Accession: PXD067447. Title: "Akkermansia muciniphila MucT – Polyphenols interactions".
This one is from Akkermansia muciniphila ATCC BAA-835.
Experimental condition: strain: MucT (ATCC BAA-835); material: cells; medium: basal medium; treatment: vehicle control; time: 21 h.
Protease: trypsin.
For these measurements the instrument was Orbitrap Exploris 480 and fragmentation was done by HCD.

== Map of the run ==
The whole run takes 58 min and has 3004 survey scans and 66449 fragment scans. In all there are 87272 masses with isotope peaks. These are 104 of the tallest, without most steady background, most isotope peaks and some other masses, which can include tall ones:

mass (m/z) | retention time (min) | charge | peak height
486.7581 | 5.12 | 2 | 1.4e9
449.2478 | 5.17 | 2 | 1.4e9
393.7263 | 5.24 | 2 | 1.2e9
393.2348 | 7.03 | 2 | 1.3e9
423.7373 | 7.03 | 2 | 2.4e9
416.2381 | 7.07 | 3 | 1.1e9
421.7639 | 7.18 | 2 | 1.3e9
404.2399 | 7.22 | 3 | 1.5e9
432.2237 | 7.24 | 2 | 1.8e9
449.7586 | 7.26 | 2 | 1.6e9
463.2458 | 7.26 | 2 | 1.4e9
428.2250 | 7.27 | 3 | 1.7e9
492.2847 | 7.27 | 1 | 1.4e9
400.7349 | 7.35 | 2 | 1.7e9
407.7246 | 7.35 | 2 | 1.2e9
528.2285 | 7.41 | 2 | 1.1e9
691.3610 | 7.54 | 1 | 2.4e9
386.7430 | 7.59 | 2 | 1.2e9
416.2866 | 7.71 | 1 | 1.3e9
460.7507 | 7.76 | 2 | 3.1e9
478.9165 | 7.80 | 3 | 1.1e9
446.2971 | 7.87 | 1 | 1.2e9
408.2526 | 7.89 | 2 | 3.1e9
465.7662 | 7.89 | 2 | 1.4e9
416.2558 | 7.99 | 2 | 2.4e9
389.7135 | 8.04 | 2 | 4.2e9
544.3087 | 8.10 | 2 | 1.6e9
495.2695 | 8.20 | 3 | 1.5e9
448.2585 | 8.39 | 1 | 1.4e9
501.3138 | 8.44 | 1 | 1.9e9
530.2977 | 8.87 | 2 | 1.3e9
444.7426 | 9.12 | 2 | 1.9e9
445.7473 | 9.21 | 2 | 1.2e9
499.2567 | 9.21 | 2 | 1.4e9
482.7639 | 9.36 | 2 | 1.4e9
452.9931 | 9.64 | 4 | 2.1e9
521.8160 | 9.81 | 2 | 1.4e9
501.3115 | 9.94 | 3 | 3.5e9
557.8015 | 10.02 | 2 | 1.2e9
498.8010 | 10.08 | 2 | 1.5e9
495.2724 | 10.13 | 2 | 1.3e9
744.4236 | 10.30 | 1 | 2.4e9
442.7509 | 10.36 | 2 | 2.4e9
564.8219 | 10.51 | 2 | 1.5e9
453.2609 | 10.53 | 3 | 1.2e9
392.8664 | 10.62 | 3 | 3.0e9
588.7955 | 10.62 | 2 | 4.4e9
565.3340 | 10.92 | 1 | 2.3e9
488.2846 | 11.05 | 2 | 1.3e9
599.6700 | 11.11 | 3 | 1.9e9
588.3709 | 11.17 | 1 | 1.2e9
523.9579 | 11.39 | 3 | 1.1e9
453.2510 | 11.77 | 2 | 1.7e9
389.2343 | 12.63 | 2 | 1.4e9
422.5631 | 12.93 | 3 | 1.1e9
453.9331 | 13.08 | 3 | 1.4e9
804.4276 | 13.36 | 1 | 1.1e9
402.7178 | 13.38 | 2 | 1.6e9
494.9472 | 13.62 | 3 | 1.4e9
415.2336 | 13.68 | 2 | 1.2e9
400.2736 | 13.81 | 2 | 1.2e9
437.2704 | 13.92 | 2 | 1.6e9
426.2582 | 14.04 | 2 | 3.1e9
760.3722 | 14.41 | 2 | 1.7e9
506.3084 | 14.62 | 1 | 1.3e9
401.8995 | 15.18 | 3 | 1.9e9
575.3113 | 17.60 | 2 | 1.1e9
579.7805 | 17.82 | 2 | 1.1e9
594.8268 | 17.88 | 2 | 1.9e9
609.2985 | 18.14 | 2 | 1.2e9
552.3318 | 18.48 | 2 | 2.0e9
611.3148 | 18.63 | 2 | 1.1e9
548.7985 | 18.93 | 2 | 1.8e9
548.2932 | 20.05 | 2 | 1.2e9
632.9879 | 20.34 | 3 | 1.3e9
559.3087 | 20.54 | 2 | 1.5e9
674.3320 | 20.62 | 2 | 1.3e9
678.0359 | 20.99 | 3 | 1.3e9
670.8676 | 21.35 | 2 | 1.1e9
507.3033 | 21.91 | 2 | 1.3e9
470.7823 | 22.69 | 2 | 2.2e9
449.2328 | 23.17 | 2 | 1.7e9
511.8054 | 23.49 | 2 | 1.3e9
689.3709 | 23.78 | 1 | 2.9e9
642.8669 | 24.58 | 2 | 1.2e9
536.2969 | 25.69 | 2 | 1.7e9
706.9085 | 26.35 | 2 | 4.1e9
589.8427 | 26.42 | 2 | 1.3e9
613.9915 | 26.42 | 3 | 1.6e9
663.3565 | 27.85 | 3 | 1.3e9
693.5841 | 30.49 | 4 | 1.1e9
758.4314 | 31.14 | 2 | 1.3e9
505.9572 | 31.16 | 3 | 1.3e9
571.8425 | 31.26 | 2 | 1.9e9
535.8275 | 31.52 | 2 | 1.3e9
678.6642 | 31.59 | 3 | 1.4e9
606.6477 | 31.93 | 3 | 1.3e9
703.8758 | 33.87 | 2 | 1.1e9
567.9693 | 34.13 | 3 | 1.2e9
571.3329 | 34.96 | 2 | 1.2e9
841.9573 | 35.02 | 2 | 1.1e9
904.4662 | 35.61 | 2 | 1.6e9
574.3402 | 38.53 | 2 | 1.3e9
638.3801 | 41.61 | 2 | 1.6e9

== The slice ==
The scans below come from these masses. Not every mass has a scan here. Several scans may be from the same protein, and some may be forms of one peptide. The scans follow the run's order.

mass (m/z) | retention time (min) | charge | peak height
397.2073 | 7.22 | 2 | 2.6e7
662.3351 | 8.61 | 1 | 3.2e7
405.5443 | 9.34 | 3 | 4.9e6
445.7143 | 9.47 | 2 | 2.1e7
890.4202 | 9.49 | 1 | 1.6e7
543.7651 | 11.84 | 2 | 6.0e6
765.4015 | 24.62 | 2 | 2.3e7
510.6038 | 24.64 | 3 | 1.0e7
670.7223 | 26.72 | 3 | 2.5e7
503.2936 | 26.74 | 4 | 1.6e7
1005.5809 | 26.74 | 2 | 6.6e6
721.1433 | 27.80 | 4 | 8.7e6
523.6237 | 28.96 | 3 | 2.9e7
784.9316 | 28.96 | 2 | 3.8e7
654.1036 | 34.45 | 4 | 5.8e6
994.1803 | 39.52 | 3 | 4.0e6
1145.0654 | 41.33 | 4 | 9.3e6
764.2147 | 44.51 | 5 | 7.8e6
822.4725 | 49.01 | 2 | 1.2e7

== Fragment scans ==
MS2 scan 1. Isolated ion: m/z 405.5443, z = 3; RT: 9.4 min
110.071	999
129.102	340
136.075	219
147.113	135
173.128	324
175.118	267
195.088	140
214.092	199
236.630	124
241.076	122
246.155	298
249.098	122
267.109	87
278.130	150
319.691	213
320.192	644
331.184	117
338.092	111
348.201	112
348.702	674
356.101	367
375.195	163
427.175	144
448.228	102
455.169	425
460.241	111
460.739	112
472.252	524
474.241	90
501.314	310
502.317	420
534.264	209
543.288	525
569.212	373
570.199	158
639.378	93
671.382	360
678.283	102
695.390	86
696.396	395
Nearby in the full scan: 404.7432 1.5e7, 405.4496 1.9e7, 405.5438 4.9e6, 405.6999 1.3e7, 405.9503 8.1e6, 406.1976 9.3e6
Interpreted peaks: 129.102 = y1-H2O | 136.075 = imm. Y | 147.113 = y1 | 678.283 = b6
Candidate peptides:
- DYRDGAYVKK	60%
- something else	40%
From: Efflux transporter, RND family, MFP subunit (Amuc_2041, B2UP80), if the peptide is right
Likely interfering peptide: HCDVNIEHKAPEAR (4+), giving 175.118 = y1 | 241.076 = b2 | 246.155 = y2 | 356.101 = b3 | 455.169 = b4 | 472.252 = y4 | 543.288 = y5 | 569.212 = b5 | 671.382 = y6

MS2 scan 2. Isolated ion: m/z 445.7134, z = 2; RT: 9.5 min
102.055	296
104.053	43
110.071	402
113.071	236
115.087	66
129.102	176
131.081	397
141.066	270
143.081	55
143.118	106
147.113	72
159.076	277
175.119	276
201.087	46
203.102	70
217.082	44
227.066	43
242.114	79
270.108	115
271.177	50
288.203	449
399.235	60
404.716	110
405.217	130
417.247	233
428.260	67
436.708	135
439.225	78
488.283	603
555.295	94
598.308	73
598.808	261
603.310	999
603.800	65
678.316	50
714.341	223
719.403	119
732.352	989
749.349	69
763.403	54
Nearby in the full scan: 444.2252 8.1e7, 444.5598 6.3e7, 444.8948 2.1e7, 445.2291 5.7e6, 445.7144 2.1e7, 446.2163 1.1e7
Interpreted peaks: 603.310 = y5 | 732.352 = y6 | 488.283 = y4 | 288.203 = y2 | 131.081 = a2 | 102.055 = imm. E | 159.076 = b2 | 175.119 = y1 | 141.066 = b2-H2O | 417.247 = y3 | 714.341 = y6-H2O | 436.708 = parent-H2O^2 | 270.108 = b3-H2O | 399.235 = y3-H2O | 271.177 = y2-NH3 | 201.087 = AE internal
Candidate peptides:
- GTEDAEIR	99%
From: Efflux transporter, RND family, MFP subunit (Amuc_2041, B2UP80)

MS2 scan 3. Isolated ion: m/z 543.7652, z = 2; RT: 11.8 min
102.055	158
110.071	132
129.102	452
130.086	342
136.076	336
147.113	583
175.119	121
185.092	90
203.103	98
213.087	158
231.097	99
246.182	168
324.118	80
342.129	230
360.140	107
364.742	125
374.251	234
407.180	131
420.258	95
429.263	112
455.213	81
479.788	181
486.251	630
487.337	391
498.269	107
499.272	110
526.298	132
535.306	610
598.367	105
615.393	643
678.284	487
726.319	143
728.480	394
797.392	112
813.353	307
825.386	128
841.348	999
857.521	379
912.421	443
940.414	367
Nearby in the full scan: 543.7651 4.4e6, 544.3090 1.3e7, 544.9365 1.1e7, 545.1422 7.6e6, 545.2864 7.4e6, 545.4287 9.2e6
Interpreted peaks: 841.348 = b7 | 486.251 = y8^2 | 147.113 = y1 | 678.284 = b6 | 129.102 = y1-H2O | 912.421 = a8 | 940.414 = b8 | 130.086 = y1-NH3 | 136.076 = imm. Y | 813.353 = a7 | 246.182 = y2
Candidate peptides:
- DYRDGAYVK	99%
From: Efflux transporter, RND family, MFP subunit (Amuc_2041, B2UP80)
Likely interfering peptide: ETELQIARK (2+), giving 231.097 = b2 | 360.140 = b3 | 374.251 = y3 | 487.337 = y4 | 615.393 = y5 | 728.480 = y6 | 857.521 = y7

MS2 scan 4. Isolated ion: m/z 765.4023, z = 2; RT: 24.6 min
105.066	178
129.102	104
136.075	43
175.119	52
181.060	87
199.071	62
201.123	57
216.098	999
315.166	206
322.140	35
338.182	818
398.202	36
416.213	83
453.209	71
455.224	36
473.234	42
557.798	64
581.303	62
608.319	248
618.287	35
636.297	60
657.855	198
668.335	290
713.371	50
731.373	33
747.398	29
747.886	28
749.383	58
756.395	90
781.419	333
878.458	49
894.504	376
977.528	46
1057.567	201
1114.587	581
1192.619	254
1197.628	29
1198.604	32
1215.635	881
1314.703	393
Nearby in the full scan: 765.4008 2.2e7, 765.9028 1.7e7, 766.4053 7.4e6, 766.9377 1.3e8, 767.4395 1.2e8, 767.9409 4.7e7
Interpreted peaks: 216.098 = b2 | 1215.635 = y10 | 338.182 = y2 | 1114.587 = y9 | 1314.703 = y11 | 894.504 = y7 | 781.419 = y6 | 668.335 = y5 | 1192.619 = b11 | 608.319 = y10^2 | 315.166 = b3 | 1057.567 = y8 | 657.855 = y11^2 | 756.395 = parent-H2O^2 | 416.213 = b4 | 453.209 = y3 | 557.798 = y9^2 | 581.303 = y4 | 199.071 = b2-NH3 | 636.297 = b6 | 749.383 = b7 | 201.123 = VT internal | 175.119 = y1 | 713.371 = y12-NH3^2 | 136.075 = imm. Y | 473.234 = b5 | 455.224 = b5-H2O | 398.202 = b4-H2O | 322.140 = TGY internal | 618.287 = b6-H2O | 731.373 = b7-H2O | 1198.604 = y10-NH3 | 1197.628 = y10-H2O
Candidate peptides:
- SQVTGYLLSKDYR	99%
From: Efflux transporter, RND family, MFP subunit (Amuc_2041, B2UP80)

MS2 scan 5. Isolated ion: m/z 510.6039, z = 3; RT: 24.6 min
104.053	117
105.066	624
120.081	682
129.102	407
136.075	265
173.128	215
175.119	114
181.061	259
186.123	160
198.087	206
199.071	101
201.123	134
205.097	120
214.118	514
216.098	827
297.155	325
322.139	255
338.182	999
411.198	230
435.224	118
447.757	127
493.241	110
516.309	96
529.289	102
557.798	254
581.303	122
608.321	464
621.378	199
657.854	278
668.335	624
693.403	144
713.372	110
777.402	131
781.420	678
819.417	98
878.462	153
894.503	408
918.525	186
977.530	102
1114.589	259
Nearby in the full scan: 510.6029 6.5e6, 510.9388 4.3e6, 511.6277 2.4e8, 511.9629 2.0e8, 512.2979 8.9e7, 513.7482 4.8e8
The same neutral mass as scan 4, in a different charge state and at about the same time. Shared peaks include that scan's y4, y5, y6, y7, y9, y9^2, y10^2 and y11^2.
Interpreted peaks: 338.182 = y2 | 216.098 = b2 | 781.420 = y6 | 668.335 = y5 | 608.321 = y10^2 | 894.503 = y7 | 297.155 = b3-H2O | 657.854 = y11^2 | 136.075 = imm. Y | 1114.589 = y9 | 322.139 = TGY internal | 557.798 = y9^2 | 173.128 = VT-CO internal | 198.087 = b2-H2O | 201.123 = VT internal | 447.757 = y7^2 | 581.303 = y4 | 435.224 = TGYL internal | 175.119 = y1 | 713.372 = y12-NH3^2 | 529.289 = y8^2 | 199.071 = b2-NH3
Candidate peptides:
- SQVTGYLLSKDYR	99%
From: Efflux transporter, RND family, MFP subunit (Amuc_2041, B2UP80)

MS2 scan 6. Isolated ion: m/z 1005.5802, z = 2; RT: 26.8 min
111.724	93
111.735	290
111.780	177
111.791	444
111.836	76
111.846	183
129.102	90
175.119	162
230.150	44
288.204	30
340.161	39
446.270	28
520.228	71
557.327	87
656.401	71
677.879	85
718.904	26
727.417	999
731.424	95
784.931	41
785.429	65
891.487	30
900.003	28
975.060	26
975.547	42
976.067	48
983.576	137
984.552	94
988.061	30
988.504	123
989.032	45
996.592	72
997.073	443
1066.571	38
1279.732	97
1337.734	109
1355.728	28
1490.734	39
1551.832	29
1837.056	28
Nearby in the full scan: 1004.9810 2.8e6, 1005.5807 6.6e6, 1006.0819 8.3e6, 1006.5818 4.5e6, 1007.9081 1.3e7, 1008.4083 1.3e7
Interpreted peaks: 727.417 = y12^2 | 997.073 = parent-NH3^2 | 175.119 = y1 | 988.504 = y8 | 1337.734 = y11-NH3 | 1279.732 = b11 | 731.424 = y6 | 557.327 = b5 | 677.879 = y11^2 | 996.592 = parent-H2O^2 | 656.401 = b6 | 785.429 = y13^2 iso1 | 230.150 = TK internal | 784.931 = y13^2 | 288.204 = y2 | 1551.832 = y13-NH3 | 446.270 = y4 | 718.904 = y12-NH3^2
Candidate peptides:
- LVTKDVPIRQEWVGTLR	99%
From: Efflux transporter, RND family, MFP subunit (Amuc_2041, B2UP80)

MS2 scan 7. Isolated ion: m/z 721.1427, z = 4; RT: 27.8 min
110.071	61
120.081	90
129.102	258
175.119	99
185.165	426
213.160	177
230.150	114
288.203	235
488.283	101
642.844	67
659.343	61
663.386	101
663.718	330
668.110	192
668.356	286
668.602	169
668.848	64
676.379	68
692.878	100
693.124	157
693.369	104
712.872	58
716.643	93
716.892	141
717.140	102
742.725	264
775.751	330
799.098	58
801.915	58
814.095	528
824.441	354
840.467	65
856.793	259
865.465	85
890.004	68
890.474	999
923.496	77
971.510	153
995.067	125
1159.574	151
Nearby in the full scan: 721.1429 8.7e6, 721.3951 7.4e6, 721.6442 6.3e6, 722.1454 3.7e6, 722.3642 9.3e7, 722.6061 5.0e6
Against scan 2, this peptide measures about 1991.13 Da heavier. Shared peaks include that scan's y1, y2 and y4.
Interpreted peaks: 890.474 = y23^3 | 814.095 = y21^3 | 185.165 = a2 | 775.751 = y20^3 | 668.356 = y23^4 iso1 | 742.725 = y19^3 | 856.793 = y22^3 | 288.203 = y2 | 668.110 = y23^4 | 213.160 = b2 | 668.602 = y23^4 iso2 | 693.124 = y24^4 iso1 | 716.892 = parent-NH3^4 | 230.150 = TK internal | 693.369 = y24^4 iso2 | 717.140 = parent-NH3^4 iso1 | 488.283 = y4 | 692.878 = y24^4 | 175.119 = y1 | 716.643 = parent-H2O^4 | 865.465 = b23^3 | 923.496 = y24^3 | 642.844 = y22^4 | 668.848 = y23^4 iso3 | 659.343 = y12^2 | 801.915 = y14^2
Candidate peptides:
- LVTKDVPIRQEWVGTLRGTEDAEIR	90%
From: Efflux transporter, RND family, MFP subunit (Amuc_2041, B2UP80)

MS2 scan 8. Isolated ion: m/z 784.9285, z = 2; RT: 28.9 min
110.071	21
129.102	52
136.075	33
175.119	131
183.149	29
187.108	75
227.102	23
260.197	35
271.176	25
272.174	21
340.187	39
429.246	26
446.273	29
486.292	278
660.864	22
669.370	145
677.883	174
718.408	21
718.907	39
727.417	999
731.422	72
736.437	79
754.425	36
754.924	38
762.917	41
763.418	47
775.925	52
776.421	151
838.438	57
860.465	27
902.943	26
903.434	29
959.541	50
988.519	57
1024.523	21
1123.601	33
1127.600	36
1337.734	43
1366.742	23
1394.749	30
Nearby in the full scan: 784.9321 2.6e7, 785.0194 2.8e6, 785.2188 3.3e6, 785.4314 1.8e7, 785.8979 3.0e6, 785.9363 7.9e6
Compared with scan 6, this peptide measures about 441.30 Da lighter. Recurring here: scan 6's y1, y4, y6, y8, y11^2 and y12^2. Shifted by that mass: that scan's b11 to 838.438 (b7 here).
Interpreted peaks: 727.417 = y12^2 | 677.883 = y11^2 | 776.421 = parent-NH3^2 | 669.370 = y11-NH3^2 | 175.119 = y1 | 187.108 = a2 | 731.422 = y6 | 838.438 = b7 | 988.519 = y8 | 775.925 = parent-H2O^2 | 1337.734 = y11-NH3 | 718.907 = y12-NH3^2 | 1127.600 = y9-NH3 | 1123.601 = b9 | 1394.749 = b12 | 446.273 = y4 | 860.465 = y7 | 429.246 = y4-NH3 | 271.176 = y2-NH3 | 1366.742 = a12 | 718.408 = y12-H2O^2 | 1024.523 = b8
Candidate peptides:
- DVPIRQEWVGTLR	99%
From: Efflux transporter, RND family, MFP subunit (Amuc_2041, B2UP80)

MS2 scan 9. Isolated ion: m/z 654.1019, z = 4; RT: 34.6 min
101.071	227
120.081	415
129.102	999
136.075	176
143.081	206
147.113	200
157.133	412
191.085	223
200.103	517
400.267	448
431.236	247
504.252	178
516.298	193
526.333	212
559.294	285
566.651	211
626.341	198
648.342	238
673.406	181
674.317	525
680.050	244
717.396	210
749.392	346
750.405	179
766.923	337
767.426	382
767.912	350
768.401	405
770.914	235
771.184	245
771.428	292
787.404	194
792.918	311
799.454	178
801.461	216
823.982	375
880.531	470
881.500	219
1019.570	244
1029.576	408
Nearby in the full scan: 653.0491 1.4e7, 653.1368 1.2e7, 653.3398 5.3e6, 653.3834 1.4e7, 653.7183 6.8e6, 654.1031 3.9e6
Interpreted peaks: 674.317 = y6 | 120.081 = imm. F | 1029.576 = b9 | 792.918 = y14^2 | 559.294 = y5 | 431.236 = y4 | 101.071 = imm. Q | 801.461 = b7 | 526.333 = b5 | 626.341 = PRPFQ internal | 787.404 = y7 | 673.406 = b6
Candidate peptides:
- KGQVLFQIDPRPFQATLDQAQGR	90%
From: Efflux transporter, RND family, MFP subunit (Amuc_2041, B2UP80)

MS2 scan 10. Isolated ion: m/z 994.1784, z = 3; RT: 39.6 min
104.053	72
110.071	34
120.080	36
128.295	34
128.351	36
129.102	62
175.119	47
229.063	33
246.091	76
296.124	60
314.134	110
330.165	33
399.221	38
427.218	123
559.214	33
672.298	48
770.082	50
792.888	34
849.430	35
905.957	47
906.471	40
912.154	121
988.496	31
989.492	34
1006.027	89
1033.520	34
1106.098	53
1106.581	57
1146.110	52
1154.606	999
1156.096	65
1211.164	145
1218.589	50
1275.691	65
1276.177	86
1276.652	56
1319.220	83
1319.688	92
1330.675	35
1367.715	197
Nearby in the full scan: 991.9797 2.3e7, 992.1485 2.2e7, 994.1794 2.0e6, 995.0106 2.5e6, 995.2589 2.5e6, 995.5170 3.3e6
Interpreted peaks: 1154.606 = y21^2 | 1367.715 = y25^2 | 1211.164 = y22^2 | 427.218 = PSEL internal | 912.154 = y25^3 | 314.134 = PSE internal | 1006.027 = y18^2 | 1319.220 = y24^2 | 246.091 = b2 | 104.053 = imm. M | 1275.691 = y23^2 | 296.124 = PSE-H2O internal | 1106.098 = y20^2 | 1146.110 = y21-NH3^2 | 672.298 = b6 | 905.957 = y16^2 | 175.119 = y1 | 849.430 = y15^2 | 110.071 = imm. H | 792.888 = y14^2 | 559.214 = b5 | 229.063 = b2-NH3 | 330.165 = SEL internal
Candidate peptides:
- MNPSELPSISIILTGHNEESSIRDAIR as its M+1 isotope	90%
From: Glycosyl transferase family 2 (Amuc_0632, B2UPJ2)

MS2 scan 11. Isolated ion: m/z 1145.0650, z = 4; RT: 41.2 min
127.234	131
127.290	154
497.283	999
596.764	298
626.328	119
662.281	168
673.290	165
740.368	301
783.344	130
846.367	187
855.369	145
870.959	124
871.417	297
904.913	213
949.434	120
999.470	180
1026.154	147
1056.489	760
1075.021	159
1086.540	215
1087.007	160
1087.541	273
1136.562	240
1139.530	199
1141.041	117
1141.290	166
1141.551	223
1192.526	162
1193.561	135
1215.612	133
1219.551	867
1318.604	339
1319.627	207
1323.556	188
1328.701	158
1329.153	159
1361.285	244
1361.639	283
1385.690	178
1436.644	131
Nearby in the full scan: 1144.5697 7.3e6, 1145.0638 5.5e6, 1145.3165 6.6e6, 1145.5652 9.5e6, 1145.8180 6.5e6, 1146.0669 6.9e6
Interpreted peaks: none made
Candidate peptides: none found

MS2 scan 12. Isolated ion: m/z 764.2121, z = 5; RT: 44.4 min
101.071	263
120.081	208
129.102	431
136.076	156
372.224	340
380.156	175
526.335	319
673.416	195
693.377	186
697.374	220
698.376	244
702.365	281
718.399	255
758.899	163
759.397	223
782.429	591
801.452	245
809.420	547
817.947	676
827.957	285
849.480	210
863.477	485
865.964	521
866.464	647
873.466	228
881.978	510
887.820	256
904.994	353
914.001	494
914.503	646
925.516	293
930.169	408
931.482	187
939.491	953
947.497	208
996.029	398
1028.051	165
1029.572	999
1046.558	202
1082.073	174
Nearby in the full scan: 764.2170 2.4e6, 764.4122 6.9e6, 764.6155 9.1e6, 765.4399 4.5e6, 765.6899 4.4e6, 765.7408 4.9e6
Interpreted peaks: 1029.572 = b9 | 939.491 = y16^2 | 817.947 = y14^2 | 914.503 = b16^2 iso1 | 782.429 = y13^2 | 881.978 = y15^2 | 914.001 = b16^2 | 863.477 = b15^2 | 129.102 = y1-H2O | 930.169 = y24^3 | 996.029 = y17^2 | 904.994 = b16-H2O^2 | 526.335 = b5 | 827.957 = b14^2 | 101.071 = imm. Q | 718.399 = y12^2 | 873.466 = y15-NH3^2 | 697.374 = PRPFQA internal | 120.081 = imm. F | 1046.558 = y18^2 | 1082.073 = y19^2 | 1028.051 = b18^2 | 136.076 = imm. Y
Candidate peptides:
- KGQVLFQIDPRPFQATLDQAQGRLEQYEATLKK	90%
From: Efflux transporter, RND family, MFP subunit (Amuc_2041, B2UP80)

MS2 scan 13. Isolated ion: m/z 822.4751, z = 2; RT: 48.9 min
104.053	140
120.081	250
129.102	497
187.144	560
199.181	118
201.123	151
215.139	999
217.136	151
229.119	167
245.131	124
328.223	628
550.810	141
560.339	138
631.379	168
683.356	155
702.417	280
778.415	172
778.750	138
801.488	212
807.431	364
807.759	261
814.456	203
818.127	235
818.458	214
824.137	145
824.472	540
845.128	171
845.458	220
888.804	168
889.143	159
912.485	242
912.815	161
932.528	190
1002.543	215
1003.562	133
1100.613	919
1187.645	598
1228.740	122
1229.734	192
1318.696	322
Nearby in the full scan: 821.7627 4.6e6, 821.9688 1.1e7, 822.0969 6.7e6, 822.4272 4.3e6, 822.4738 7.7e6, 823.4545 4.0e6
Interpreted peaks: none made
Candidate peptides: unidentified
Several fragments fit a peptide of similar m/z: TLLMSPAMVAAAALTGK (2+), giving 215.139 = b2 | 328.223 = b3 | 560.339 = y6 | 631.379 = y7 | 702.417 = y8 | 801.488 = y9 | 932.528 = y10 | 1003.562 = y11 | 1100.613 = y12 | 1187.645 = y13

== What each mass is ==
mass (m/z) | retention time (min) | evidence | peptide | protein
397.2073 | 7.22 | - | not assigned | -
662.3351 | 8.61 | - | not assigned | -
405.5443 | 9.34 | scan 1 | DYRDGAYVKK (uncertain) | Efflux transporter, RND family, MFP subunit (B2UP80), if the peptide is right
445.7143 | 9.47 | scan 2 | GTEDAEIR | Efflux transporter, RND family, MFP subunit (B2UP80)
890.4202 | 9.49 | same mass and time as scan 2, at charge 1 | GTEDAEIR | Efflux transporter, RND family, MFP subunit (B2UP80)
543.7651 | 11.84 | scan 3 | DYRDGAYVK | Efflux transporter, RND family, MFP subunit (B2UP80)
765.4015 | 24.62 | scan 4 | SQVTGYLLSKDYR | Efflux transporter, RND family, MFP subunit (B2UP80)
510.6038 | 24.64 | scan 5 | SQVTGYLLSKDYR | Efflux transporter, RND family, MFP subunit (B2UP80)
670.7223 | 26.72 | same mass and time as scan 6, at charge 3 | LVTKDVPIRQEWVGTLR | Efflux transporter, RND family, MFP subunit (B2UP80)
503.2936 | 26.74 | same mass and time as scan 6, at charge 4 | LVTKDVPIRQEWVGTLR | Efflux transporter, RND family, MFP subunit (B2UP80)
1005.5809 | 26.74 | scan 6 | LVTKDVPIRQEWVGTLR | Efflux transporter, RND family, MFP subunit (B2UP80)
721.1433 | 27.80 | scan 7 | LVTKDVPIRQEWVGTLRGTEDAEIR | Efflux transporter, RND family, MFP subunit (B2UP80)
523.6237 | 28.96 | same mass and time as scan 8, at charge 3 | DVPIRQEWVGTLR | Efflux transporter, RND family, MFP subunit (B2UP80)
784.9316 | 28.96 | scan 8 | DVPIRQEWVGTLR | Efflux transporter, RND family, MFP subunit (B2UP80)
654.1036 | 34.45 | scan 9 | KGQVLFQIDPRPFQATLDQAQGR | Efflux transporter, RND family, MFP subunit (B2UP80)
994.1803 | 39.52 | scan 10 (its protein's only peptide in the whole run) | MNPSELPSISIILTGHNEESSIRDAIR as its M+1 isotope | Glycosyl transferase family 2 (B2UPJ2) (rests on one peptide)
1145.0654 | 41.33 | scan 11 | not assigned | -
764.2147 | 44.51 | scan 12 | KGQVLFQIDPRPFQATLDQAQGRLEQYEATLKK | Efflux transporter, RND family, MFP subunit (B2UP80)
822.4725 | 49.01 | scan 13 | not assigned | -

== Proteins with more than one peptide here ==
- Scans 2, 3, 4, 5, 6, 7, 8, 9 and 12: 8 peptides of Efflux transporter, RND family, MFP subunit (Amuc_2041, B2UP80). These scans cover residues 47-123 of its 419 residues. Scan 1 may belong here too.